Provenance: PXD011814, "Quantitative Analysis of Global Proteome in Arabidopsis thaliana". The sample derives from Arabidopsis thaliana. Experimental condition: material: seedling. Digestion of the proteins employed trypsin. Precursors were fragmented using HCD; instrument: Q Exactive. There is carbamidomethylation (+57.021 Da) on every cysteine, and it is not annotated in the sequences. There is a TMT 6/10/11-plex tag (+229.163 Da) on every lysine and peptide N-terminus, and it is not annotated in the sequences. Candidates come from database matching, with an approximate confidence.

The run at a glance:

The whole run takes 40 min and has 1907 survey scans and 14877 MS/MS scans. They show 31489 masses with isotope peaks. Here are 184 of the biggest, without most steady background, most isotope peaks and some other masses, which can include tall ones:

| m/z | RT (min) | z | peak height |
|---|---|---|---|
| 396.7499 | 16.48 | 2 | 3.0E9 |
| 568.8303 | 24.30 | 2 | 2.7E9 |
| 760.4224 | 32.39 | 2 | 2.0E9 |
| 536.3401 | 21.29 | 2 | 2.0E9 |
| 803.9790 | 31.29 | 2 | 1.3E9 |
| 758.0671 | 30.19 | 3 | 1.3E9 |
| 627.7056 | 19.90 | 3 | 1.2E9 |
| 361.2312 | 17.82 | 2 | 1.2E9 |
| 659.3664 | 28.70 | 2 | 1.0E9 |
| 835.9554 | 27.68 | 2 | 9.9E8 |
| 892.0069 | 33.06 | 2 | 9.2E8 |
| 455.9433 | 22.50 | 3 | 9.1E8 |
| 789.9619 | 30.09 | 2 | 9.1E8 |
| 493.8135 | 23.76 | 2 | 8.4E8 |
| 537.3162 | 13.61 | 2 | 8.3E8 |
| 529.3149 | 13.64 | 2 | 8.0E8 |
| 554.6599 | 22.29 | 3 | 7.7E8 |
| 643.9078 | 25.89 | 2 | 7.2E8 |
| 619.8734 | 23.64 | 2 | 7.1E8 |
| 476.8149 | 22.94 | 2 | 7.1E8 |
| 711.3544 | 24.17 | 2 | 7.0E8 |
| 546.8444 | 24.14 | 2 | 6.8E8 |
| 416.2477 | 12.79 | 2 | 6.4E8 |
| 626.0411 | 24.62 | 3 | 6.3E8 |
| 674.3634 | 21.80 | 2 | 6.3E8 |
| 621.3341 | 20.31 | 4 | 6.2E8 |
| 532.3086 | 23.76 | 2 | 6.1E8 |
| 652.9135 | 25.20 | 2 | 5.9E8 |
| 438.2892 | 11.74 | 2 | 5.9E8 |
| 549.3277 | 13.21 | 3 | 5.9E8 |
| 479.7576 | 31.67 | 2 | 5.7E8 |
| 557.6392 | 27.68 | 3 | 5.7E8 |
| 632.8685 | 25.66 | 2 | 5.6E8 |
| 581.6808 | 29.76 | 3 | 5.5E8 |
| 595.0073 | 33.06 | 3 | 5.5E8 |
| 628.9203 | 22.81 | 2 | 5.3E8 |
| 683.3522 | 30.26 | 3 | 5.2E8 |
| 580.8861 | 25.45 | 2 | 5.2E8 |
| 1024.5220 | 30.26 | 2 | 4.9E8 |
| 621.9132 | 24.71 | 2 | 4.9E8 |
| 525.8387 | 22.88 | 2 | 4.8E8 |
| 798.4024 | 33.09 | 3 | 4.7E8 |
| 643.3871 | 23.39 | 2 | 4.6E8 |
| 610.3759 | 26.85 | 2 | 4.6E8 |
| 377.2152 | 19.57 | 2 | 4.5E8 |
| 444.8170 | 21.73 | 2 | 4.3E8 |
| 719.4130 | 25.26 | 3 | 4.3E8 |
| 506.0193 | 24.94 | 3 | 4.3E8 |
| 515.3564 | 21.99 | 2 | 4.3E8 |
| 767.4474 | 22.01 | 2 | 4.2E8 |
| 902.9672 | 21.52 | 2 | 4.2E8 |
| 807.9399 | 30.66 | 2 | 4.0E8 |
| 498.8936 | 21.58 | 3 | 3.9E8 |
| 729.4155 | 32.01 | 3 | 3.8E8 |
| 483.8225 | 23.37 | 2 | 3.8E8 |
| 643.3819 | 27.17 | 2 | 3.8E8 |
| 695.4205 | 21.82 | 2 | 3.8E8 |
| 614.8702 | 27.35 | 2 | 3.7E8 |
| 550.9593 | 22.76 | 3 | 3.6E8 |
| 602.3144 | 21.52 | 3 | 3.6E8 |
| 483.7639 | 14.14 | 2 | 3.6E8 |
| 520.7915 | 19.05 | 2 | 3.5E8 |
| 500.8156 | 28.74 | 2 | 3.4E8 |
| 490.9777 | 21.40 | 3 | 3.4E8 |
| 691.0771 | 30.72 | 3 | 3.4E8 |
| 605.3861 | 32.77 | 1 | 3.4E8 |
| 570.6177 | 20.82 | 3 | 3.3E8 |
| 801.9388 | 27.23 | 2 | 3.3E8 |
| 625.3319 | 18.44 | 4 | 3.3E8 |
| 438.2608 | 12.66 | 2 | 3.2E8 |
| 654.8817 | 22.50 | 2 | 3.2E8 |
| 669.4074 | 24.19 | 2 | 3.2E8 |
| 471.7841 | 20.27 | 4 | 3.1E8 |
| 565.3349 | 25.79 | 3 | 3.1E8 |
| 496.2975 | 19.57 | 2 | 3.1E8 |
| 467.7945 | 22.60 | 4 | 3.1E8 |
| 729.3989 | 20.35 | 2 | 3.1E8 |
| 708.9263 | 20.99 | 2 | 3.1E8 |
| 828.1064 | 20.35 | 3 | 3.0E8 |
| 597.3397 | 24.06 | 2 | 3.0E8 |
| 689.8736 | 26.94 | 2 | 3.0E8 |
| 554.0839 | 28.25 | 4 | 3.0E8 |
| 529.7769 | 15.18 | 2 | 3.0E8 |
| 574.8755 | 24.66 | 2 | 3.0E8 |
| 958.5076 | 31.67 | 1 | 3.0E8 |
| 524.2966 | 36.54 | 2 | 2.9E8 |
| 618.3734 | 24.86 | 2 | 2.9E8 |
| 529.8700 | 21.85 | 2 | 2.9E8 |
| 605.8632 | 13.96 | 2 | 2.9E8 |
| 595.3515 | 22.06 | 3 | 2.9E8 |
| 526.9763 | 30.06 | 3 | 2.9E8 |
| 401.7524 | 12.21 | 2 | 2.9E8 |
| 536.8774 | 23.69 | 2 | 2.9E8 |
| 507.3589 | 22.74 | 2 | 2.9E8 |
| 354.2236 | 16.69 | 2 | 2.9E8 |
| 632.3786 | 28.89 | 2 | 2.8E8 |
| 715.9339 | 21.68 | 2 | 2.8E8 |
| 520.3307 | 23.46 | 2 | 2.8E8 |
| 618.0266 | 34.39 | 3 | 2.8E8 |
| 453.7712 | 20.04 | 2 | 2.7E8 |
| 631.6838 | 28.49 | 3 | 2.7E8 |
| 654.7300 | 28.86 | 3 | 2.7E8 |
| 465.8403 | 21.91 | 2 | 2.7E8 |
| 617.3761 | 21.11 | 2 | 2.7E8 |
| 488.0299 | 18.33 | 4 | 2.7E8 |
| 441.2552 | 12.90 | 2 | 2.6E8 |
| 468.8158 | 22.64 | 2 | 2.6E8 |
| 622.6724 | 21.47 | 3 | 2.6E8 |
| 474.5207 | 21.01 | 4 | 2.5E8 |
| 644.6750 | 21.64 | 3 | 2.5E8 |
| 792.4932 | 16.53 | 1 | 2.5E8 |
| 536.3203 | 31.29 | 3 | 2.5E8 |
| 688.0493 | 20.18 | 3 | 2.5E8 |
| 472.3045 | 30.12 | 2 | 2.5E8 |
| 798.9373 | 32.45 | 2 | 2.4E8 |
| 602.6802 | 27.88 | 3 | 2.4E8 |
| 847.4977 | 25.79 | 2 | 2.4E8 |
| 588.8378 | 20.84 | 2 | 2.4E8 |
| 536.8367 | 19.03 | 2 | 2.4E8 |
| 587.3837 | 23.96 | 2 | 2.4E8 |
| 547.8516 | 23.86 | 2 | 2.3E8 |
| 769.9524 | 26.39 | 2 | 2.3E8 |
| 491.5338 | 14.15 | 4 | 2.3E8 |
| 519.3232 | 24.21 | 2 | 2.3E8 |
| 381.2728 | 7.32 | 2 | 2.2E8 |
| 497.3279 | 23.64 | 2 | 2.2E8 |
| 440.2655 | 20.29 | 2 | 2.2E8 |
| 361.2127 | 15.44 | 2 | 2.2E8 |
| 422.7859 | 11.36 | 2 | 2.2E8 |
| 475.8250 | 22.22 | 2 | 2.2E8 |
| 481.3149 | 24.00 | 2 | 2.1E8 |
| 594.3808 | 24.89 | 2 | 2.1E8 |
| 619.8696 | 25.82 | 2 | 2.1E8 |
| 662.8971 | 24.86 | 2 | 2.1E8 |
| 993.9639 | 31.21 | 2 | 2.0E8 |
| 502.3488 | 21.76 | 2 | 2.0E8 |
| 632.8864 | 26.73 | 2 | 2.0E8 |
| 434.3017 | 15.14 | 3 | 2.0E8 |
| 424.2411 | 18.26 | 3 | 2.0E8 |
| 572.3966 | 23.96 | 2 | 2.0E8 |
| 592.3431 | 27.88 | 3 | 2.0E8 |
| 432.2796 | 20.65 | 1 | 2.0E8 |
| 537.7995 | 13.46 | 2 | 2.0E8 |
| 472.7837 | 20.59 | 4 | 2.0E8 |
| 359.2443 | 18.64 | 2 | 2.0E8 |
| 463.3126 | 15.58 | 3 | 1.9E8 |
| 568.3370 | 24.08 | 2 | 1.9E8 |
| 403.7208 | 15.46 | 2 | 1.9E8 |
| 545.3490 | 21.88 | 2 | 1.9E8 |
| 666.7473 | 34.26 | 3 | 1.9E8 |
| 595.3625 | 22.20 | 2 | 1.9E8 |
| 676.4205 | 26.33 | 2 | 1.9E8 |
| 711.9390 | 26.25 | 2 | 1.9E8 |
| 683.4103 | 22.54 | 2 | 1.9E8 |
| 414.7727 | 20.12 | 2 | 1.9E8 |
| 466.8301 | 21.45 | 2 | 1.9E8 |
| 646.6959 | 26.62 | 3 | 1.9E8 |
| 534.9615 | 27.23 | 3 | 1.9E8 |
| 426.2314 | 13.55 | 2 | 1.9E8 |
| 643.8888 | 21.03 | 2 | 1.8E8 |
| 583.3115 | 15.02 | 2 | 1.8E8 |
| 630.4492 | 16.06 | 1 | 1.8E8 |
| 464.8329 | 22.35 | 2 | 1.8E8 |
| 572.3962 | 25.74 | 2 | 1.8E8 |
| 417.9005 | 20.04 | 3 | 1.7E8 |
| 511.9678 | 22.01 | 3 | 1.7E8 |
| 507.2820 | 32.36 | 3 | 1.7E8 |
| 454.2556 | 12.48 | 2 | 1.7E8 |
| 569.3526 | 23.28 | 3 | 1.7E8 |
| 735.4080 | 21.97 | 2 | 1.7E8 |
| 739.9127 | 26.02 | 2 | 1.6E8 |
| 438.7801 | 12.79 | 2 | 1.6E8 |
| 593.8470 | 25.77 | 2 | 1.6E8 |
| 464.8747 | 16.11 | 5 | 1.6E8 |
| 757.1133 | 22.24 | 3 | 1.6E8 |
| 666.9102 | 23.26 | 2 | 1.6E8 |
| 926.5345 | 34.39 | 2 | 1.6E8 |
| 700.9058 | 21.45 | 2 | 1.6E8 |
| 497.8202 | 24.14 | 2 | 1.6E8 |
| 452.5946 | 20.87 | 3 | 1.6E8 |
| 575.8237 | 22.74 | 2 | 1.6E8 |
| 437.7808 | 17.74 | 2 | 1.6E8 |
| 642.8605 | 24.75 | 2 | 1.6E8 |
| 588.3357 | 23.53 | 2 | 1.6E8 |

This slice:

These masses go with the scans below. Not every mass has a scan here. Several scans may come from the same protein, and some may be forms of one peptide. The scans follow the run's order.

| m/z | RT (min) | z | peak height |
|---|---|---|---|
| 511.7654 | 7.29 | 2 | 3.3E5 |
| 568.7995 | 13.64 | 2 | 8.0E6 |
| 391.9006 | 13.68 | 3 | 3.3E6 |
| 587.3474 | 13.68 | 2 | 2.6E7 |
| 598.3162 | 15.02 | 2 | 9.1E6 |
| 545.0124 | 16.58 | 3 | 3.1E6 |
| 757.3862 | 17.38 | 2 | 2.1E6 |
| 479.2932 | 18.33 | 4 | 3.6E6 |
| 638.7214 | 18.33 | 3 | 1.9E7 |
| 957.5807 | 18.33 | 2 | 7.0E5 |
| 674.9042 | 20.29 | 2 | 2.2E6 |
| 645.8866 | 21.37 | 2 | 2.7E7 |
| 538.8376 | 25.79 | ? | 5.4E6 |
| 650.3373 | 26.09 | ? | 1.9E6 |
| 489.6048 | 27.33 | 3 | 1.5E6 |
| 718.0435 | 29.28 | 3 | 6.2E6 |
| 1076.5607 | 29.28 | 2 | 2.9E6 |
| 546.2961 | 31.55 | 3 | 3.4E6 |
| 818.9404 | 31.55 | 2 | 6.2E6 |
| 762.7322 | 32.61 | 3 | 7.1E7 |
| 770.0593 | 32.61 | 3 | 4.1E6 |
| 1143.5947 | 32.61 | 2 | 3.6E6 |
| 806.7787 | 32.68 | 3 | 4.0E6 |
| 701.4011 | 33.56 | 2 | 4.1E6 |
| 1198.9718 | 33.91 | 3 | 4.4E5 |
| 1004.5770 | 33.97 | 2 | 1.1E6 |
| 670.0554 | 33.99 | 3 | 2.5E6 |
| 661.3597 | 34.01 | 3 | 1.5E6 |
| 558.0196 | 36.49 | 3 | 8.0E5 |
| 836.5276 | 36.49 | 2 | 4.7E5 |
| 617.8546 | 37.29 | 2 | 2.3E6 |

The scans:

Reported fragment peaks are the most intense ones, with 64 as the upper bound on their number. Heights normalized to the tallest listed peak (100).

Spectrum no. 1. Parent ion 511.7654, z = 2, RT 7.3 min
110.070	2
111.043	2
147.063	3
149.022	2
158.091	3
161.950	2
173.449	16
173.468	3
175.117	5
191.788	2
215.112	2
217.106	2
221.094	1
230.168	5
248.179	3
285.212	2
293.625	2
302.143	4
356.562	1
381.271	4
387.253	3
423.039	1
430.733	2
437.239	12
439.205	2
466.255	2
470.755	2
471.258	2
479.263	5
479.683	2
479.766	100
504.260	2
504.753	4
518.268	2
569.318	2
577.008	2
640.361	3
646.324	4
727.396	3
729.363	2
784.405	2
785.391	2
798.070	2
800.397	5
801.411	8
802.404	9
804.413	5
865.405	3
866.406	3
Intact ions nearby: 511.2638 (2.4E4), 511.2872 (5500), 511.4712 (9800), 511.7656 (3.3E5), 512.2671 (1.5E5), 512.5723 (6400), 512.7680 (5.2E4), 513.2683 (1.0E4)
Peak labels: none
Assignment: no reliable match

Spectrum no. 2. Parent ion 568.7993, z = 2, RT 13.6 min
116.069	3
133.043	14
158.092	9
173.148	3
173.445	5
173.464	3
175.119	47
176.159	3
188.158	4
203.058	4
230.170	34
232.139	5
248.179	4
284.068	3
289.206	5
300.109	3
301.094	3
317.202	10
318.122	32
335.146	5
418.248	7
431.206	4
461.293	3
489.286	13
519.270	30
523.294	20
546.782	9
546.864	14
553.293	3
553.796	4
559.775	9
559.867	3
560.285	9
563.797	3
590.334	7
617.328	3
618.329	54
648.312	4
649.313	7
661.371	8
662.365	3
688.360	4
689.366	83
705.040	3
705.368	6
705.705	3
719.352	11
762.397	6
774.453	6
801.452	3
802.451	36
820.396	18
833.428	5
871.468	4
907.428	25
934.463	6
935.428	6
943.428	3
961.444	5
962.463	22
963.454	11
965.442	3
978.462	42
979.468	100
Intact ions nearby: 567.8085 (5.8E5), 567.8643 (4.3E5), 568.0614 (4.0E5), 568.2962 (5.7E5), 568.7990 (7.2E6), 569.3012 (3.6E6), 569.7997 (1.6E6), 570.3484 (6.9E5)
Peak labels:
y1 +R	175.12
y2 +C	335.15
y4 +AI	519.27
y5 +E	648.31
y6 +A	719.35
y7 +T	820.40
b1 +S	317.20
b2 +T	418.25
b3 +A	489.29
b4 +E	618.33
b5 +A	689.37
b6 +I	802.45
y1-NH3	158.09
y2-NH3	318.12
y3-NH3	431.21
a1	289.21
a3	461.29
a4	590.33
a5	661.37
a6	774.45
prec-NH3^2	560.29
Imm-C(cam)	133.04
tag ion	230.17
Assignment: STAEAICR
Reliability: confident, 99%
Alternatives: -

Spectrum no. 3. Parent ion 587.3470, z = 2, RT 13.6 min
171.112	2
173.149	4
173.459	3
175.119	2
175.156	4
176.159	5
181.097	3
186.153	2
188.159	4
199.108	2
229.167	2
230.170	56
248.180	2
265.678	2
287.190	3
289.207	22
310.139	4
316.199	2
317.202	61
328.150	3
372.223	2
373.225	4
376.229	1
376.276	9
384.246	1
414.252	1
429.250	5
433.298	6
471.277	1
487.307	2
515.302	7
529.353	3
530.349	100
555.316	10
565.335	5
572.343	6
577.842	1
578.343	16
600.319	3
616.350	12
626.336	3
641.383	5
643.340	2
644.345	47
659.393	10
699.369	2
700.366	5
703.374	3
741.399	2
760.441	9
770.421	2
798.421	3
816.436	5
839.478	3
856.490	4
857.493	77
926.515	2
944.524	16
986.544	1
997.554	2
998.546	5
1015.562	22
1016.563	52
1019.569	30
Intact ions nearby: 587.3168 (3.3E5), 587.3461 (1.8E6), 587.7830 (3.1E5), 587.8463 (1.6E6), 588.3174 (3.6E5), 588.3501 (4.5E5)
Peak labels:
y1 +K	376.28
y2 +G	433.30
y3 +P	530.35
y4 +E	659.39
y5 +T	760.44
y6 +P	857.49
y6^2	429.25
b1 +S	317.20
b2 +P	414.25
b3 +T	515.30
b4 +E	644.35
b5 +P	741.40
b6 +G	798.42
y4-H2O	641.38
y6-H2O	839.48
b4-H2O	626.34
a1	289.21
a3	487.31
a4	616.35
a6	770.42
prec-H2O^2	578.34
int(PT-CO)	171.11
int(PT-H2O)	181.10
int(PT)	199.11
int(PTE-H2O)	310.14
int(PTE)	328.15
tag ion	230.17
Assignment: SPTEPGK
Reliability: confident, 99%
Alternatives: -

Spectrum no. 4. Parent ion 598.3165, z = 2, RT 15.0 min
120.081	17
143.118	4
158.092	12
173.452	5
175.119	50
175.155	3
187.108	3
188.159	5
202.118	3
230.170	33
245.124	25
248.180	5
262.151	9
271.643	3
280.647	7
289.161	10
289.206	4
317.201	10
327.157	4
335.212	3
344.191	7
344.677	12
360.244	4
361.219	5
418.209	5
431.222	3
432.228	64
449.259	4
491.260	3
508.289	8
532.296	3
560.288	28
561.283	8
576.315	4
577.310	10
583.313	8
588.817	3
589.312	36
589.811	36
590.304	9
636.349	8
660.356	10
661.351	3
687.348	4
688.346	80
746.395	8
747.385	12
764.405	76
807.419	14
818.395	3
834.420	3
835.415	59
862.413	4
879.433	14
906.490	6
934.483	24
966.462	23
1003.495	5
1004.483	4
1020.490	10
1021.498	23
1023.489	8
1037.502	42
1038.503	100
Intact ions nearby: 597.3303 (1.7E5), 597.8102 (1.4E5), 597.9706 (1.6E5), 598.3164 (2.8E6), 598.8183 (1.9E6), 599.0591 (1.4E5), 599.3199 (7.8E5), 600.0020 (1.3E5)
Peak labels:
y1 +R	175.12
y2 +S	262.15
y3 +V	361.22
y4 +F	508.29
y5 +Q	636.35
y6 +Q	764.41
y7 +D	879.43
b1 +S	317.20
b2 +D	432.23
b3 +Q	560.29
b4 +Q	688.35
b5 +F	835.42
b6 +V	934.48
y1-NH3	158.09
y2-NH3	245.12
y3-NH3	344.19
y4-NH3	491.26
y6-H2O	746.40
y6-NH3	747.39
y7-NH3	862.41
b5-NH3	818.40
b7-H2O	1003.50
b7-NH3	1004.48
a1	289.21
a3	532.30
a5	807.42
a6	906.49
prec-H2O^2	589.31
int(VS)	187.11
Imm-F	120.08
tag ion	230.17
prec-H2O^2 isotope	589.81
Assignment: SDQQFVSR
Reliability: confident, 99%
Alternatives: -

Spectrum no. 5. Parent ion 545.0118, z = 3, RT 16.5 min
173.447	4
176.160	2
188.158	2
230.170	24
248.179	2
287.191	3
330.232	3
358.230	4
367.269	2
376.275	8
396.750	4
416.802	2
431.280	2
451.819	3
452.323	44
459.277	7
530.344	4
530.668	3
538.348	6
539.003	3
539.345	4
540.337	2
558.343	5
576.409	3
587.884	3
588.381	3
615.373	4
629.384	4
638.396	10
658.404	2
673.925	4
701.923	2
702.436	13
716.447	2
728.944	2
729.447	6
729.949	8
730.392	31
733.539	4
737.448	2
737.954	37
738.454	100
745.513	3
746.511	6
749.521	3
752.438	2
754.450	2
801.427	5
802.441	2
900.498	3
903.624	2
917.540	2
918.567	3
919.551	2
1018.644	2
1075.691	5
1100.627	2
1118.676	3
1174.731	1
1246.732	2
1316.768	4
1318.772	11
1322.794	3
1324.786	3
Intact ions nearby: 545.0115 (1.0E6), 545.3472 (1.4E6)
Peak labels:
y1 +K	376.28
y2 +K	733.54
y2^2	367.27
y3^2 +V	416.80
y4 +A	903.62
y4^2	452.32
y6 +GD	1075.69
y6^2	538.35
y7^2 +V	587.88
y8^2 +T	638.40
y9^2 +A	673.93
b1 +G	287.19
b2 +A	358.23
b3 +T	459.28
b4 +V	558.34
b5 +G	615.37
b6 +D	730.39
b7 +A	801.43
b8 +V	900.50
b9^2 +K	629.38
b4-H2O	540.34
a2	330.23
a3	431.28
prec-H2O^3	539.00
prec-NH3^3	539.35
tag ion	230.17
y7^2 isotope	588.38
Assignment: GATVGDAVKK
Reliability: confident, 99%
Alternatives: -

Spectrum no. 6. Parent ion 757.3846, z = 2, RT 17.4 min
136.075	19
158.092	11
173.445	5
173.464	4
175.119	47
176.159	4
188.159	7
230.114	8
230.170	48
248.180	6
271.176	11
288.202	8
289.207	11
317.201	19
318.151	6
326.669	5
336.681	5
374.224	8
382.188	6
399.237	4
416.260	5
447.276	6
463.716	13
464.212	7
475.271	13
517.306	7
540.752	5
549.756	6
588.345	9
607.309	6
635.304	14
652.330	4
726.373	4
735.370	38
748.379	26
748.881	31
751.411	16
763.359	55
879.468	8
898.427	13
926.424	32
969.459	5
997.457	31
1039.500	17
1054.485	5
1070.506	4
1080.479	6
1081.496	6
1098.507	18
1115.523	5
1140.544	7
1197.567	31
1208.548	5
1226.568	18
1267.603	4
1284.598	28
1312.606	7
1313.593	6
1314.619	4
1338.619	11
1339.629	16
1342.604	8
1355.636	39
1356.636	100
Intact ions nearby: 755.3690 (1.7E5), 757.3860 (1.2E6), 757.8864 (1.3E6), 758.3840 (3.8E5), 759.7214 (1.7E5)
Peak labels:
y1 +R	175.12
y2 +L	288.20
y3 +Q	416.26
y4 +T	517.31
y5 +A	588.35
y6 +Y	751.41
y7 +Q	879.47
y8 +C	1039.50
y9 +T	1140.54
y10 +G	1197.57
b1 +S	317.20
b2 +G	374.22
b3 +T	475.27
b4 +C	635.30
b5 +Q	763.36
b6 +Y	926.42
b7 +A	997.46
b8 +T	1098.51
b9 +Q	1226.57
y1-NH3	158.09
y2-NH3	271.18
y3-NH3	399.24
b9-H2O	1208.55
a1	289.21
a3	447.28
a4	607.31
a5	735.37
a6	898.43
a7	969.46
a8	1070.51
prec-H2O^2	748.38
int(TQ)	230.11
int(QYAT)	464.21
Imm-Y	136.08
tag ion	230.17
prec-H2O^2 isotope	748.88
Assignment: SGTCQYATQLR
Reliability: confident, 99%
Alternatives: -

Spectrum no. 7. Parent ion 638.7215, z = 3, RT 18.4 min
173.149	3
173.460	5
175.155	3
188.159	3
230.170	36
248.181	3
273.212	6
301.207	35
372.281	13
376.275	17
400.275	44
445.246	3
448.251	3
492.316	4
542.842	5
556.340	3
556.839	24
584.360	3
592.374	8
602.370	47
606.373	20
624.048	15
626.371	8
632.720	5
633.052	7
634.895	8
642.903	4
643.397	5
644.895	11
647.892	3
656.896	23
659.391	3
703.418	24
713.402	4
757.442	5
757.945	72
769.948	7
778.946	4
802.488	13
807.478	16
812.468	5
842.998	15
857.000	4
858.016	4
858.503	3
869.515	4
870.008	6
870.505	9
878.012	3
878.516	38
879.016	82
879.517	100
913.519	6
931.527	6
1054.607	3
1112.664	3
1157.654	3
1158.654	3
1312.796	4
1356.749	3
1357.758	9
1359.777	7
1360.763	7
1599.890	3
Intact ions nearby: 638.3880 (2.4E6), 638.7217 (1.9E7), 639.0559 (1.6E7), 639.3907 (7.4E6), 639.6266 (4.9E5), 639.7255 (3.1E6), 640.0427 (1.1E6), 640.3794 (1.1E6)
Peak labels:
y1 +K	376.28
y3 +PE	602.37
y4 +T	703.42
y5 +V	802.49
y6 +E	931.53
y7^2 +K	644.90
y9^2 +PE	757.95
y10^2 +V	807.48
b1 +A	301.21
b2 +V	400.28
b4 +PE	626.37
b5^2 +K	492.32
b6 +E	1112.66
b6^2	556.84
b7^2 +V	606.37
b8 +T	1312.80
b8^2	656.90
b10^2 +PE	769.95
y3-H2O	584.36
y6-H2O	913.52
b8-H2O^2	647.89
a1	273.21
a2	372.28
prec-H2O^3	632.72
int(PEKE)	713.40
int(PEKEV)	812.47
tag ion	230.17
prec-H2O^3 isotope	633.05
Assignment: AVPEKEVTPEK
Reliability: confident, 99%
Alternatives: -

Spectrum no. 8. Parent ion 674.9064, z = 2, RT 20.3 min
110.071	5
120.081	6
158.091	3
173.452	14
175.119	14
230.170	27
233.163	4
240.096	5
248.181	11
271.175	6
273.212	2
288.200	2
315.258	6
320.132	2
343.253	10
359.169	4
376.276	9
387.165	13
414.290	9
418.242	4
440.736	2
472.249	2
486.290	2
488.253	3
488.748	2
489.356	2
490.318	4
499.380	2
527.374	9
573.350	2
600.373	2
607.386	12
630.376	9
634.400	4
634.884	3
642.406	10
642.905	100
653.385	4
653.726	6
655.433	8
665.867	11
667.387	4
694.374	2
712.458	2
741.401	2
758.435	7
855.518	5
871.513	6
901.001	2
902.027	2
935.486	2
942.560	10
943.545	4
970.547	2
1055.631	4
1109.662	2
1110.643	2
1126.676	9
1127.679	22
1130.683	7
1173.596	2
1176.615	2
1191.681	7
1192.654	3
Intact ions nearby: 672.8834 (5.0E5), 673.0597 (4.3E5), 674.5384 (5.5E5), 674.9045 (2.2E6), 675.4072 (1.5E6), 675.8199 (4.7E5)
Peak labels:
y1 +K	376.28
y2 +N	490.32
y4 +GM[Oxidation]	694.37
b1 +L	343.25
b2 +A	414.29
b3 +L	527.37
b4 +Q	655.43
b5 +G	712.46
y4-CH4SO	630.38
y5-CH4SO	758.44
y6-CH4SO	871.51
y7-CH4SO	942.56
a1	315.26
a3	499.38
prec-CH4SO^2	642.91
tag ion	230.17
Assignment: LALQGM[Oxidation]NK
Reliability: probable, 90%
Alternatives: -

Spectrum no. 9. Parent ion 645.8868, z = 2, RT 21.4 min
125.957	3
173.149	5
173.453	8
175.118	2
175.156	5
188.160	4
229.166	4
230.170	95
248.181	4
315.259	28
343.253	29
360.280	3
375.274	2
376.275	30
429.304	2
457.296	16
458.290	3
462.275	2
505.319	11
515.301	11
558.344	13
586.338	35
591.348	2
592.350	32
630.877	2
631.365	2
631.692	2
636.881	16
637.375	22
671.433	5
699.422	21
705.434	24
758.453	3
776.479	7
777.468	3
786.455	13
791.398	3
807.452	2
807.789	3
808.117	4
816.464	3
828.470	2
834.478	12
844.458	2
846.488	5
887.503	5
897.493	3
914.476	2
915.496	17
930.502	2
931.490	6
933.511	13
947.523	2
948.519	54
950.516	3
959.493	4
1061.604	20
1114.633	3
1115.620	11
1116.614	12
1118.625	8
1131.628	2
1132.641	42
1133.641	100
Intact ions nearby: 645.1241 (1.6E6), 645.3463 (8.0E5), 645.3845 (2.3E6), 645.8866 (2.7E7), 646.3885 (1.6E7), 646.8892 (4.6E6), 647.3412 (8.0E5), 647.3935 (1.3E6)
Peak labels:
y1 +K	376.28
y2 +E	505.32
y3 +S	592.35
y4 +L	705.43
y5 +E	834.48
y6 +N	948.52
b1 +I	343.25
b2 +N	457.30
b3 +E	586.34
b4 +L	699.42
b5 +S	786.46
b6 +E	915.50
y5-H2O	816.46
y6-H2O	930.50
y6-NH3	931.49
b6-H2O	897.49
a1	315.26
a2	429.30
a3	558.34
a6	887.50
prec-H2O^2	636.88
prec-NH3^2	637.38
tag ion	230.17
Assignment: INELSEK
Reliability: confident, 98%
Alternatives: -

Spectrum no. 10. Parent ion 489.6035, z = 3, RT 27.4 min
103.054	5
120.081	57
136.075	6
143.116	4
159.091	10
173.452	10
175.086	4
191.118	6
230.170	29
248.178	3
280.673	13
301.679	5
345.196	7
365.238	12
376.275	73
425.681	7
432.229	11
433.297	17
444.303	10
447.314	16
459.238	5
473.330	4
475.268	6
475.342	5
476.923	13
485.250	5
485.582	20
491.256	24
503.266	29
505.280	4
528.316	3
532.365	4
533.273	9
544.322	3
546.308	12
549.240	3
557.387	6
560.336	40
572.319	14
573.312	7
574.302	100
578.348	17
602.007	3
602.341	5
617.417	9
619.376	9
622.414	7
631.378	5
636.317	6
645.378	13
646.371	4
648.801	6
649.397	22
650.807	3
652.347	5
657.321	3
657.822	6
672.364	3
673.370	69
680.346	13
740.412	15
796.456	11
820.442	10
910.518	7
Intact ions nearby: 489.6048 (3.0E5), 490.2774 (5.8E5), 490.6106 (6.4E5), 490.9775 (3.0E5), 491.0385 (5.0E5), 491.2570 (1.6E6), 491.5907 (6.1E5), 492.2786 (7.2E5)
Peak labels:
y1 +K	376.28
y2 +G	433.30
y3 +W	619.38
b2 +SD	432.23
b3 +T	533.27
b4 +F	680.35
y3-NH3^2	301.68
a3	505.28
a4	652.35
Imm-F	120.08
Imm-W	159.09
tag ion	230.17
Assignment: SDTFPAWGK
Reliability: possible, 55%
Alternatives: -

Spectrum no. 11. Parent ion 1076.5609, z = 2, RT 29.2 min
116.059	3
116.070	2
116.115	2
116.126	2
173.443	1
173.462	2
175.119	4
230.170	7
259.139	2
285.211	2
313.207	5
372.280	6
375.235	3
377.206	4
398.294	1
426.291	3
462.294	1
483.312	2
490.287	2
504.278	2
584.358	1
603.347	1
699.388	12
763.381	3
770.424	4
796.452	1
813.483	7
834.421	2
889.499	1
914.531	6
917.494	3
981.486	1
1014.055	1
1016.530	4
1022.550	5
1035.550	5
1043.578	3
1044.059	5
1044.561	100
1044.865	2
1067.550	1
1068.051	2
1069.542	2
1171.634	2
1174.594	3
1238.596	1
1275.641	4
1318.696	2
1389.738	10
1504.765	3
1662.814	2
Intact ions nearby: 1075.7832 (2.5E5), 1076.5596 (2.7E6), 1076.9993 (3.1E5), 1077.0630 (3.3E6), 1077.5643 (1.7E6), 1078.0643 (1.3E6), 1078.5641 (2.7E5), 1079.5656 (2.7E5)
Peak labels:
y1 +R	175.12
y3 +VT	375.24
y4 +E	504.28
y5 +V	603.35
y7 +PI	813.48
y8 +T	914.53
y9 +E	1043.58
y10 +Q	1171.63
y11 +F	1318.70
y12 +A	1389.74
y13 +D	1504.77
b1 +M[Oxidation]	377.21
b2 +I	490.29
b5 +GTD	763.38
b6 +A	834.42
b7 +F	981.49
b9 +QE	1238.60
y2-NH3	259.14
y7-NH3	796.45
b2-CH4SO	426.29
b3-CH4SO	483.31
b4-CH4SO	584.36
b5-CH4SO	699.39
b6-CH4SO	770.42
b7-CH4SO	917.49
b9-CH4SO	1174.59
b10-CH4SO	1275.64
a2	462.29
prec-CH4SO^2	1044.56
prec-H2O^2	1067.55
prec-NH3^2	1068.05
tag ion	230.17
Assignment: M[Oxidation]IGTDAFQETPIVEVTR
Reliability: confident, 99%
Alternatives: -

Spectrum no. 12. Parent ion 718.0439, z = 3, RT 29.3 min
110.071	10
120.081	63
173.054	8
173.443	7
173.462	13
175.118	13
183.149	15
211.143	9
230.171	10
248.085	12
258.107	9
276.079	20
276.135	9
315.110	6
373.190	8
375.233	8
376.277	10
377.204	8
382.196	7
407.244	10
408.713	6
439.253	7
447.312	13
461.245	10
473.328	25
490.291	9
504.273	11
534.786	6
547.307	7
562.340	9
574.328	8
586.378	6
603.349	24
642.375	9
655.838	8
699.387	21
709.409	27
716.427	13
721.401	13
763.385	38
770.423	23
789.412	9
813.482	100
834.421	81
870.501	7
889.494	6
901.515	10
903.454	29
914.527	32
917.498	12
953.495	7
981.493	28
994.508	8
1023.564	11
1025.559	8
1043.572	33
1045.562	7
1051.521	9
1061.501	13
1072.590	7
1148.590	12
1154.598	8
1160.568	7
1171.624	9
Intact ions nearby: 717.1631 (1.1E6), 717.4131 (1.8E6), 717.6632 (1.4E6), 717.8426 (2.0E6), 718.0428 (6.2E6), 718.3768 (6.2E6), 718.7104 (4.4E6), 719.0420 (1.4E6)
Same neutral mass as scan 11, in a different charge state and at about the same time. Shared peaks include scan 11's y1, y3, y4, y5, y7, y8, y9 and y10.
Peak labels:
y1 +R	175.12
y3 +VT	375.23
y4 +E	504.27
y5 +V	603.35
y6 +I	716.43
y7 +P	813.48
y7^2	407.24
y8 +T	914.53
y9 +E	1043.57
y10 +Q	1171.62
b1 +M[Oxidation]	377.20
b2 +I	490.29
b3 +G	547.31
b5 +TD	763.39
b6 +A	834.42
b7 +F	981.49
y9-H2O	1025.56
y10-NH3	1154.60
b5-CH4SO	699.39
b6-CH4SO	770.42
a7	953.50
int(PI-CO)	183.15
int(PI)	211.14
int(QE)	258.11
int(FQ)	276.14
int(PIVE)	439.25
Imm-F	120.08
tag ion	230.17
Assignment: M[Oxidation]IGTDAFQETPIVEVTR
Reliability: confident, 99%
Alternatives: -

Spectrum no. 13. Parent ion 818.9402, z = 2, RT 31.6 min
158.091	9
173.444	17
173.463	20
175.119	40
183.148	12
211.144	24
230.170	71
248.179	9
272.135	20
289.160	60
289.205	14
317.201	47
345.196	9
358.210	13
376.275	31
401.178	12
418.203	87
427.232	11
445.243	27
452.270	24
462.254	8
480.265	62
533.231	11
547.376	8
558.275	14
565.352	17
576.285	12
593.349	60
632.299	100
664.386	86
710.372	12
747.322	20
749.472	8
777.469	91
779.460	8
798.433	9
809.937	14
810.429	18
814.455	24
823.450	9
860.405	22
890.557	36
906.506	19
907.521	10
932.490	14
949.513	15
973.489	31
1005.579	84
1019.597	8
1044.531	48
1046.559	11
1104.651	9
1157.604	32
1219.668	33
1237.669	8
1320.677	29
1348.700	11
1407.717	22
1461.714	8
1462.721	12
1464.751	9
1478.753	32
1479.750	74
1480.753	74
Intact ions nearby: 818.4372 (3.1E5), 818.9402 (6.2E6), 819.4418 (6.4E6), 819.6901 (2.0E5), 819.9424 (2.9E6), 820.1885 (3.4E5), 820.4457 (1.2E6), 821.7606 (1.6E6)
Peak labels:
y1 +R	175.12
y2 +N	289.16
y3 +E	418.20
y4 +D	533.23
y5 +V	632.30
y6 +D	747.32
y7 +I	860.41
y8 +L	973.49
y9 +A	1044.53
y10 +L	1157.60
y11 +Y	1320.68
b1 +S	317.20
b2 +Y	480.27
b3 +L	593.35
b4 +A	664.39
b5 +L	777.47
b6 +I	890.56
b7 +D	1005.58
b8 +V	1104.65
b9 +D	1219.67
y1-NH3	158.09
y2-NH3	272.14
y3-NH3	401.18
b2-H2O	462.25
a1	289.21
a2	452.27
a3	565.35
a5	749.47
prec-H2O^2	809.94
prec-NH3^2	810.43
tag ion	230.17
Assignment: SYLALIDVDENR
Reliability: confident, 99%
Alternatives: -

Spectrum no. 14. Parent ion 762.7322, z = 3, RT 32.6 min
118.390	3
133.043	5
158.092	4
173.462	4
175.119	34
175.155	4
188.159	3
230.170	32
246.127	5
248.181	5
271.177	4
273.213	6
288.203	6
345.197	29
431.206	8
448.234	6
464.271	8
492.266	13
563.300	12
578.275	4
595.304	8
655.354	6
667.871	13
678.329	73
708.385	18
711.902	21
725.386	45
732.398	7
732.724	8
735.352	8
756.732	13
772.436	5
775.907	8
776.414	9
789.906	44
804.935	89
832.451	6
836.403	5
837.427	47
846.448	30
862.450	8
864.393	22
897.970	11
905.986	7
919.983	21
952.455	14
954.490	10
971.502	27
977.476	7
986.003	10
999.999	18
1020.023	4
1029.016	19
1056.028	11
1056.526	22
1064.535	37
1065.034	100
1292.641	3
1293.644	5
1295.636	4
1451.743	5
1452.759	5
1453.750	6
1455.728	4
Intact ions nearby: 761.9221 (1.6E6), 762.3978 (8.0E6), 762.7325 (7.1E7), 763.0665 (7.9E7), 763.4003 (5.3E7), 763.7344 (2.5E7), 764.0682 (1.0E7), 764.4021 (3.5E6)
Peak labels:
y1 +R	175.12
y2 +I	288.20
y3 +C	448.23
y4 +F	595.30
y5 +L	708.39
y6 +E	837.43
y7 +D	952.46
y8^2 +K	655.35
y9^2 +L	711.90
y11^2 +GE	804.94
y12^2 +D	862.45
y13^2 +A	897.97
y14^2 +F	971.50
b1 +D	345.20
b2 +F	492.27
b3 +A	563.30
b4 +D	678.33
b5 +G	735.35
b6 +E	864.39
b7 +L	977.48
b8^2 +K	667.87
b9^2 +D	725.39
b10^2 +E	789.91
b11^2 +L	846.45
b12^2 +F	919.98
b13^2 +C	1000.00
y1-NH3	158.09
y2-NH3	271.18
y3-NH3	431.21
y4-NH3	578.28
a2	464.27
a6	836.40
prec-H2O^3	756.73
Imm-C(cam)	133.04
tag ion	230.17
Assignment: DFADGELKDELFCIR
Reliability: confident, 99%
Alternatives: -

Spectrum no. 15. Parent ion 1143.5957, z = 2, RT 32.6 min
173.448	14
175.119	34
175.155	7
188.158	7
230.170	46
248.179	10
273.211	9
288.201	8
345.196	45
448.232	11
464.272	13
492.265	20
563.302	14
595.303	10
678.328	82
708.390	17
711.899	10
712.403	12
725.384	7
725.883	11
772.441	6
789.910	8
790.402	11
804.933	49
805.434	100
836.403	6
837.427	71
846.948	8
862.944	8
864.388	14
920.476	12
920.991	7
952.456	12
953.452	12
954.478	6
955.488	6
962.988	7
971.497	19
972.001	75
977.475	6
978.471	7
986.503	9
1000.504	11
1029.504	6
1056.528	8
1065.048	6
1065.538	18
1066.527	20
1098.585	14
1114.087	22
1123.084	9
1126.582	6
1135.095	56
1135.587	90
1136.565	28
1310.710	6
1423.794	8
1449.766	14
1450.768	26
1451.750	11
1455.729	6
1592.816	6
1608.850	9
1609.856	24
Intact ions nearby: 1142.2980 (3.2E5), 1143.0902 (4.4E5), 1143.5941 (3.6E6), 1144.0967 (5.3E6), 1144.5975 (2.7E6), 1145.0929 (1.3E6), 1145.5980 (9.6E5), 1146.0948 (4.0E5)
The same neutral mass as scan 14, at another charge and at about the same time. The peaks in common include that scan's y3, y4, y5, y6, y7, y9^2, y11^2 and y14^2.
Peak labels:
y1 +R	175.12
y2 +I	288.20
y3 +C	448.23
y4 +F	595.30
y5 +L	708.39
y6 +E	837.43
y7 +D	952.46
y9^2 +LK	711.90
y11 +GE	1608.85
y11^2	804.93
y14^2 +FAD	971.50
b1 +D	345.20
b2 +F	492.27
b3 +A	563.30
b4 +D	678.33
b6 +GE	864.39
b7 +L	977.48
b9 +KD	1449.77
b9^2	725.38
b10^2 +E	789.91
b14^2	1056.53
y14-NH3^2	962.99
a2	464.27
a6	836.40
tag ion	230.17
y9^2 isotope	712.40
b9^2 isotope	725.88
y7 isotope	953.45
b7 isotope	978.47
Assignment: DFADGELKDELFCIR
Reliability: confident, 99%
Alternatives: -

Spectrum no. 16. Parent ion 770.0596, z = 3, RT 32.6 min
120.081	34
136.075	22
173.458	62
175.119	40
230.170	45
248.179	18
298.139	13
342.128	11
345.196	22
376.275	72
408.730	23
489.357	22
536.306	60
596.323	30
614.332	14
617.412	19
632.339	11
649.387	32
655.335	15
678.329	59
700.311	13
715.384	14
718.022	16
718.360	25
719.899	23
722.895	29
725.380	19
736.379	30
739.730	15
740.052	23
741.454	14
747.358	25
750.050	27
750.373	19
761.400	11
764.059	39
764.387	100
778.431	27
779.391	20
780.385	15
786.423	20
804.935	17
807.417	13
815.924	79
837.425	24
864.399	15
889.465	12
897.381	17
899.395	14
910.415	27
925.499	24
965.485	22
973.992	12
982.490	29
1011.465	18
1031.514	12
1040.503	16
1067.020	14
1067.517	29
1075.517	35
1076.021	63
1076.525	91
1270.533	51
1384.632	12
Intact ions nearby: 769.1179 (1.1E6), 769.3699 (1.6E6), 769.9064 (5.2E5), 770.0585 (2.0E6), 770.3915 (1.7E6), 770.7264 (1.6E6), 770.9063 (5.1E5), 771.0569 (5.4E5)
Peak labels:
y1 +R	175.12
y6	837.43
y9^2 +LKD[Cation:Na]	722.90
y11^2 +GE	815.92
y14^2 +FAD	982.49
b1 +D	345.20
b4 +FAD	678.33
b6 +GE	864.40
b9^2 +LKD[Cation:Na]	736.38
b14^2	1067.52
y11-NH3^2	807.42
prec-H2O^3	764.06
prec-NH3^3	764.39
Imm-F	120.08
tag ion	230.17
Assignment: DFADGELKDELFCIR plus a sodium ion in place of a proton (+21.982 Da), site not determined
Reliability: unlikely, 30%
Alternatives: -

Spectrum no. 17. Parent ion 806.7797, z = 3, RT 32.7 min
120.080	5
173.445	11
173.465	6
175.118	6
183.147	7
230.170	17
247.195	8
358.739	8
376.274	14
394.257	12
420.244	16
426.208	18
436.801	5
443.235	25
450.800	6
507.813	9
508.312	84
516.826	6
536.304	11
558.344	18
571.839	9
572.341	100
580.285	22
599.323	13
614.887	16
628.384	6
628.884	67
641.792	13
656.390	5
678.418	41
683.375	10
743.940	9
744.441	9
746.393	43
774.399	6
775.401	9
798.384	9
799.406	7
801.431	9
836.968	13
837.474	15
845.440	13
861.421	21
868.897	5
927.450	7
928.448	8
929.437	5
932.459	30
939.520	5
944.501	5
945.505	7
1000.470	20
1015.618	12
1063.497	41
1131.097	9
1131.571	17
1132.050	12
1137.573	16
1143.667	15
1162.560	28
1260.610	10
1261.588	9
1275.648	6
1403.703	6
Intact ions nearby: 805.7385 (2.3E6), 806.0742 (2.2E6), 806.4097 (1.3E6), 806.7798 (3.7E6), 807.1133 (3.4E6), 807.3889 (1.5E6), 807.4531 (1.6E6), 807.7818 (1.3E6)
Peak labels:
y1 +R	175.12
y4 +PGN	443.24
y6 +GV	599.32
y7 +F	746.39
y8 +D	861.42
y9 +A	932.46
y10 +M	1063.50
y11 +V	1162.56
y12 +I	1275.65
y13 +Q	1403.70
b2^2 +KE	358.74
b3^2 +A	394.26
b4^2 +I	450.80
b5 +D	1015.62
b5^2	508.31
b6 +Q	1143.67
b6^2	572.34
b7^2 +I	628.88
b8^2 +V	678.42
b9^2 +M	743.94
b11^2 +AD	836.97
y4-NH3	426.21
Imm-F	120.08
tag ion	230.17
b9^2 isotope	744.44
b11^2 isotope	837.47
Assignment: KEAIDQIVMADFGVPGNR
Reliability: confident, 99%
Alternatives: -

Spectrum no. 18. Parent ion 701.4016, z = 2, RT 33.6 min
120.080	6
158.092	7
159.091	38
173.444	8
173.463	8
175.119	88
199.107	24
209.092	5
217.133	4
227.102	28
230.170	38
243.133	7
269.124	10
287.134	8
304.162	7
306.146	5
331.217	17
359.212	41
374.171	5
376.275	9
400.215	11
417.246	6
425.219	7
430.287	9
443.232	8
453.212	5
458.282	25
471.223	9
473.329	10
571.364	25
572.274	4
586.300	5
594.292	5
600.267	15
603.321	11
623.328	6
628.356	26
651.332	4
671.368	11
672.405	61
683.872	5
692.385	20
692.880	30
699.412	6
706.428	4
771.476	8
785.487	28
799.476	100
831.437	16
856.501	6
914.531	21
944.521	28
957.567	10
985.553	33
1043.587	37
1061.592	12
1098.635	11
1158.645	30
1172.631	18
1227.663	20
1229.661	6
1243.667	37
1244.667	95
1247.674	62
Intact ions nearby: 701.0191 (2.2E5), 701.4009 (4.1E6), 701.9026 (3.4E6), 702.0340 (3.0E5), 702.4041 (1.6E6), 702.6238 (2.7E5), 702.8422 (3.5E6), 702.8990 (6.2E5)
Peak labels:
y1 +R	175.12
y2 +E	304.16
y3 +L	417.25
y4 +W	603.32
y6 +EV	831.44
y7 +L	944.52
y8 +V	1043.59
b1 +E	359.21
b2 +V	458.28
b3 +L	571.36
b5 +EV	799.48
b6 +W	985.55
b7 +L	1098.64
y1-NH3	158.09
y2-NH3	287.13
y3-NH3	400.22
y4-NH3	586.30
a1	331.22
a2	430.29
a5	771.48
prec-H2O^2	692.39
prec-NH3^2	692.88
int(LE)	243.13
Imm-W	159.09
tag ion	230.17
Assignment: EVLEVWLER
Reliability: confident, 99%
Alternatives: -

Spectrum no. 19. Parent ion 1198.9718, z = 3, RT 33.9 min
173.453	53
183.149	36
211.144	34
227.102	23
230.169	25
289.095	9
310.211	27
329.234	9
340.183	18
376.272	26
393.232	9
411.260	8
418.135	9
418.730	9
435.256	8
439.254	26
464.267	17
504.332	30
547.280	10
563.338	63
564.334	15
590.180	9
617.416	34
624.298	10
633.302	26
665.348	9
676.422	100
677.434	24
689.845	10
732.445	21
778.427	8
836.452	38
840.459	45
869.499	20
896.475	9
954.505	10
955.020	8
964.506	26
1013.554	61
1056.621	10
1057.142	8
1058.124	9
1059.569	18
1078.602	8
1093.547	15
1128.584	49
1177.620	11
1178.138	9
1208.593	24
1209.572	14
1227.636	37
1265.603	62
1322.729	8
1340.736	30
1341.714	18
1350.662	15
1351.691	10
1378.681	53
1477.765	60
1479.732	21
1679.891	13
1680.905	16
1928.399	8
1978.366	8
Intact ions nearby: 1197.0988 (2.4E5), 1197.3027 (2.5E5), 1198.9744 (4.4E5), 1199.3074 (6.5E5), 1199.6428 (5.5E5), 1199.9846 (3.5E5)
Peak labels:
y1 +K	376.27
y2 +Q	504.33
y3 +I	617.42
y4 +D	732.45
y5 +H	869.50
y5^2	435.26
y7 +GS	1013.55
y8 +D	1128.58
y9 +V	1227.64
y10 +L	1340.74
y13 +PEI	1679.89
y13^2	840.46
y15^2 +VE	954.51
y17^2 +PI	1059.57
b1 +Y	393.23
b2 +A	464.27
b3 +V	563.34
b4 +I	676.42
b5 +C	836.45
b6 +Q	964.51
b7 +E	1093.55
y10-H2O	1322.73
y14-NH3^2	896.48
int(PI-CO)	183.15
int(PI)	211.14
int(EP)	227.10
int(CQ)	289.10
int(LVP)	310.21
int(PEI)	340.18
int(CQE)	418.14
int(PIVE)	439.25
int(PIVEPE)	665.35
tag ion	230.17
y13 isotope	1680.91
Assignment: YAVICQENGLVPIVEPEILVDGSHDIQK with an M+1 precursor
Reliability: probable, 90%
Alternatives: -

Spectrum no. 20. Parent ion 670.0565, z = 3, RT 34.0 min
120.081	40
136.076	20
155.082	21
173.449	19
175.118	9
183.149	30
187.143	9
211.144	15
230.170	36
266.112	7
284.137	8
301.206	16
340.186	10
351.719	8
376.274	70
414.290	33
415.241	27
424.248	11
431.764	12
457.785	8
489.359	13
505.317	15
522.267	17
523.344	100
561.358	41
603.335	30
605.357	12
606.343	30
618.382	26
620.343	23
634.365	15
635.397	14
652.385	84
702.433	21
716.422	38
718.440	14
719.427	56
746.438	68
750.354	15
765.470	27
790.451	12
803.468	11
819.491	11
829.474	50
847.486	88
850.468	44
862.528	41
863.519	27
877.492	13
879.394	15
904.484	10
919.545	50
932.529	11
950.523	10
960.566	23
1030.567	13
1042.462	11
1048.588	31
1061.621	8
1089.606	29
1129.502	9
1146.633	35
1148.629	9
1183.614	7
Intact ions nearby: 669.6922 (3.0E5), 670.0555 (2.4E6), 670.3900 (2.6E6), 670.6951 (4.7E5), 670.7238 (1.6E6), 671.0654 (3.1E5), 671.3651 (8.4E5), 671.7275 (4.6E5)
Peak labels:
y1 +K	376.27
y2 +F	523.34
y3 +E	652.39
y4 +L	765.47
y5 +P	862.53
y5^2	431.76
y6 +G	919.55
y7 +E	1048.59
b1 +A	301.21
b2 +L	414.29
b3 +F	561.36
b4 +G	618.38
b5 +Q	746.44
b6 +T	847.49
b7 +I	960.57
b8 +E	1089.61
b9 +G	1146.63
y7-H2O	1030.57
b6-H2O	829.47
a5	718.44
a6	819.49
a8	1061.62
int(GP)	155.08
int(PL-CO)	183.15
int(PL)	211.14
int(PLE)	340.19
Imm-F	120.08
tag ion	230.17
Assignment: ALFGQTIEGPLEFK
Reliability: confident, 99%
Alternatives: -

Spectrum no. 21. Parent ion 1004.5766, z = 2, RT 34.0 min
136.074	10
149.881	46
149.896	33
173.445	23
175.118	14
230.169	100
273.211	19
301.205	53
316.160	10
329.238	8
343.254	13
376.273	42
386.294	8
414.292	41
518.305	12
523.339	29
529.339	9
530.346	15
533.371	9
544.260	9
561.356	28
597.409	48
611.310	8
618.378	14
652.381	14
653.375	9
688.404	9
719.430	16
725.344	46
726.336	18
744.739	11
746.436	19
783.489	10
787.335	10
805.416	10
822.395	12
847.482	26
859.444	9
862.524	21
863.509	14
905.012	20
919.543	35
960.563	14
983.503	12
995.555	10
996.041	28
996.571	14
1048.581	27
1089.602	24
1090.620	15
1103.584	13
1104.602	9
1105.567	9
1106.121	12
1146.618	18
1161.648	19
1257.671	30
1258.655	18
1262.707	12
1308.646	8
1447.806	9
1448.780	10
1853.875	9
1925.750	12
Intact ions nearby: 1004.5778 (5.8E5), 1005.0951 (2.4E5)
The same neutral mass as scan 20, in a different charge state and at about the same time. The peaks in common include that scan's b8, b9, y1, y2, y3, y5, y6 and y7.
Peak labels:
y1 +K	376.27
y2 +F	523.34
y3 +E	652.38
y5 +PL	862.52
y6 +G	919.54
y7 +E	1048.58
y8 +I	1161.65
y9 +T	1262.71
y11 +GQ	1447.81
b1 +A	301.21
b2 +L	414.29
b3 +F	561.36
b4 +G	618.38
b5 +Q	746.44
b6 +T	847.48
b7 +I	960.56
b8 +E	1089.60
b9 +G	1146.62
a1	273.21
a2	386.29
a3	533.37
prec-H2O^2	995.56
tag ion	230.17
Assignment: ALFGQTIEGPLEFK
Reliability: confident, 99%
Alternatives: -

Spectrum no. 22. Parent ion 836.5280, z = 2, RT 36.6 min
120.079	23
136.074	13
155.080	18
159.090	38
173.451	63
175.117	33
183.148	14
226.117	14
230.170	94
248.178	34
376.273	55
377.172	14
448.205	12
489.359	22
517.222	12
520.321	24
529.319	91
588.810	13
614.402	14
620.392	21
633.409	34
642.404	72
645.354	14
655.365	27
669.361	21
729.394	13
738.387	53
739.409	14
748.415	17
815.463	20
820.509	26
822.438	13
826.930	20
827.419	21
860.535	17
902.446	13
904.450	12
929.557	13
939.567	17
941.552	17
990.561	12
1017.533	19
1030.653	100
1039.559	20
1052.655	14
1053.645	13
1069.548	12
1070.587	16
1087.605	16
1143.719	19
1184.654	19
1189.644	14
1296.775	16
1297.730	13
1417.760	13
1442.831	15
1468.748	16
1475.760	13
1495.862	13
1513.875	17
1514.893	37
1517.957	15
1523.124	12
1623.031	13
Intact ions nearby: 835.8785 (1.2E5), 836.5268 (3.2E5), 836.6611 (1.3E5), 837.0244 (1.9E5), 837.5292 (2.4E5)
Peak labels:
y1 +K	376.27
y2 +L	489.36
y3 +M	620.39
y5 +SL	820.51
y7 +PL	1030.65
y8 +L	1143.72
b3 +GLE	529.32
b4 +L	642.40
b7 +PLS	939.57
b8 +L	1052.66
b10 +ML	1296.78
a4	614.40
tag ion	230.17
Assignment: GLELPLSLMLK
Reliability: confident, 99%
Alternatives: -

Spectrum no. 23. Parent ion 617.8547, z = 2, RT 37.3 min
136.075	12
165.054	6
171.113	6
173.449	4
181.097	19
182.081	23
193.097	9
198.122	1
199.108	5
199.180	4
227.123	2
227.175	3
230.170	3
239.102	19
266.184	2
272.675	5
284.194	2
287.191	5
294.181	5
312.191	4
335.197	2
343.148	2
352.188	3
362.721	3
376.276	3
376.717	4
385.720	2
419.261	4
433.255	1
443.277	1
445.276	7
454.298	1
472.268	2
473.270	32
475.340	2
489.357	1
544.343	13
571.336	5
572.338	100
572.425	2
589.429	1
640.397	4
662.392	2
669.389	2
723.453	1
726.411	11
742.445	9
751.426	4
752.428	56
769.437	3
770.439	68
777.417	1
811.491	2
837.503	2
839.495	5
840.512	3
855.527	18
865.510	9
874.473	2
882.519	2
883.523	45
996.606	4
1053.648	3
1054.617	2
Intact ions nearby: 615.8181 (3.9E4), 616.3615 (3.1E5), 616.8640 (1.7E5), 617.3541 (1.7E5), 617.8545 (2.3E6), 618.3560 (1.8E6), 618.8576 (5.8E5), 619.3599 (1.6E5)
Peak labels:
y1 +Y	182.08
y2 +G	239.10
y3 +L	352.19
b1 +G	287.19
b2 +W	473.27
b3 +V	572.34
b4 +P	669.39
b5 +T	770.44
b6 +L	883.52
b7 +L	996.61
b5-H2O	752.43
b6-H2O	865.51
a2	445.28
a3	544.34
a5	742.45
a6	855.53
int(LG)	171.11
int(PT-H2O)	181.10
int(PT)	199.11
int(LL-CO)	199.18
int(LL)	227.18
int(LLG)	284.19
int(PTL-H2O)	294.18
int(PTL)	312.19
Imm-Y	136.08
tag ion	230.17
Assignment: GWVPTLLGY
Reliability: confident, 99%
Alternatives: -

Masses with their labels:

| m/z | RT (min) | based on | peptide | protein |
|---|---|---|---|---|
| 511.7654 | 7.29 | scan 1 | unknown | - |
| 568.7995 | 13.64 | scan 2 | STAEAICR | ECA4 (or a close relative) |
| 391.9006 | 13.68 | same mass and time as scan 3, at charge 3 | SPTEPGK | MPT3 (or a close relative) |
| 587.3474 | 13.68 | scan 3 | SPTEPGK | MPT3 (or a close relative) |
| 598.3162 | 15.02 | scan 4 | SDQQFVSR | ECA4 (or a close relative) |
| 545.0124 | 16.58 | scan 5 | GATVGDAVKK | MPT3 |
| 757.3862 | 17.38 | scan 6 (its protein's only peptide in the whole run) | SGTCQYATQLR | hypothetical protein (A0A7G2EIU9) (rests on one peptide) |
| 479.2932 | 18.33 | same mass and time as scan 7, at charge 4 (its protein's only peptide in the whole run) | AVPEKEVTPEK | PATL1 (rests on one peptide) |
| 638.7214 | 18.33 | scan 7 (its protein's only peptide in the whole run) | AVPEKEVTPEK | PATL1 (rests on one peptide) |
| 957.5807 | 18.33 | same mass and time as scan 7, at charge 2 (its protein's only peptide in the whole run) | AVPEKEVTPEK | PATL1 (rests on one peptide) |
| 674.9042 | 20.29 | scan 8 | LALQGM[Oxidation]NK | ALS |
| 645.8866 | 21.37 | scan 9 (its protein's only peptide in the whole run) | INELSEK | PPI1 (rests on one peptide) |
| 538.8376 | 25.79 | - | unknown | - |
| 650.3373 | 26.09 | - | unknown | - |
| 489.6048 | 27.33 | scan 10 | SDTFPAWGK (uncertain) | ECA4, if the peptide is right |
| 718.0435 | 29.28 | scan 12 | M[Oxidation]IGTDAFQETPIVEVTR | ALS |
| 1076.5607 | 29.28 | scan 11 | M[Oxidation]IGTDAFQETPIVEVTR | ALS |
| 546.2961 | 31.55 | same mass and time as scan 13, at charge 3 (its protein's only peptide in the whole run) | SYLALIDVDENR | At1g02150 (rests on one peptide) |
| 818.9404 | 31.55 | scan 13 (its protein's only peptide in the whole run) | SYLALIDVDENR | At1g02150 (rests on one peptide) |
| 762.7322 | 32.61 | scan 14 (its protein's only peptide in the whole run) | DFADGELKDELFCIR | RANBP1A (rests on one peptide) |
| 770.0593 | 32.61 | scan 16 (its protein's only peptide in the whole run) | DFADGELKDELFCIR plus a sodium ion in place of a proton (+21.982 Da), site not determined (only a guess) | RANBP1A, if the peptide is right (rests on one peptide) |
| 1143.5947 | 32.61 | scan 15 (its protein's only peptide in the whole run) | DFADGELKDELFCIR | RANBP1A (rests on one peptide) |
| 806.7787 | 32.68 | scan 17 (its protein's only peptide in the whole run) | KEAIDQIVMADFGVPGNR | SS1 (rests on one peptide) |
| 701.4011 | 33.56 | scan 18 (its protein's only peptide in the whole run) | EVLEVWLER | RCCR (rests on one peptide) |
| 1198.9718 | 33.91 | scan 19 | YAVICQENGLVPIVEPEILVDGSHDIQK with an M+1 precursor | - |
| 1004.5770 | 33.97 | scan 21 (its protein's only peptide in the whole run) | ALFGQTIEGPLEFK | NAR1 (rests on one peptide) |
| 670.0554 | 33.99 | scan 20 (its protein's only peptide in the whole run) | ALFGQTIEGPLEFK | NAR1 (rests on one peptide) |
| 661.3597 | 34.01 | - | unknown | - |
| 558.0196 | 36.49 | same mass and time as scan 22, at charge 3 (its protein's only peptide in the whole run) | GLELPLSLMLK | hypothetical protein (A0A178VQZ0) (rests on one peptide) |
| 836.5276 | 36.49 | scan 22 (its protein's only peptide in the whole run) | GLELPLSLMLK | hypothetical protein (A0A178VQZ0) (rests on one peptide) |
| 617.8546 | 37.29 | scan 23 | GWVPTLLGY | MPT3 |

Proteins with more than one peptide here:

- Scans 2 and 4: 2 peptides of Calcium-transporting ATPase 4, endoplasmic reticulum-type (ECA4, Q9XES1). These scans cover residues 455-462 and 658-665 of its 1061 residues. Each could also come from a close relative. Scan 10 may belong here too.
- Scans 3, 5 and 23: 3 peptides of Mitochondrial phosphate carrier protein 3, mitochondrial (MPT3, Q9FMU6). These scans cover residues 62-68, 135-143 and 309-318 of its 375 residues. 1 of the peptides could also come from a close relative.
- Scans 8, 11 and 12: 2 peptides of Acetolactate synthase, chloroplastic (ALS, P17597). These scans cover residues 200-216 and 417-424 of its 670 residues.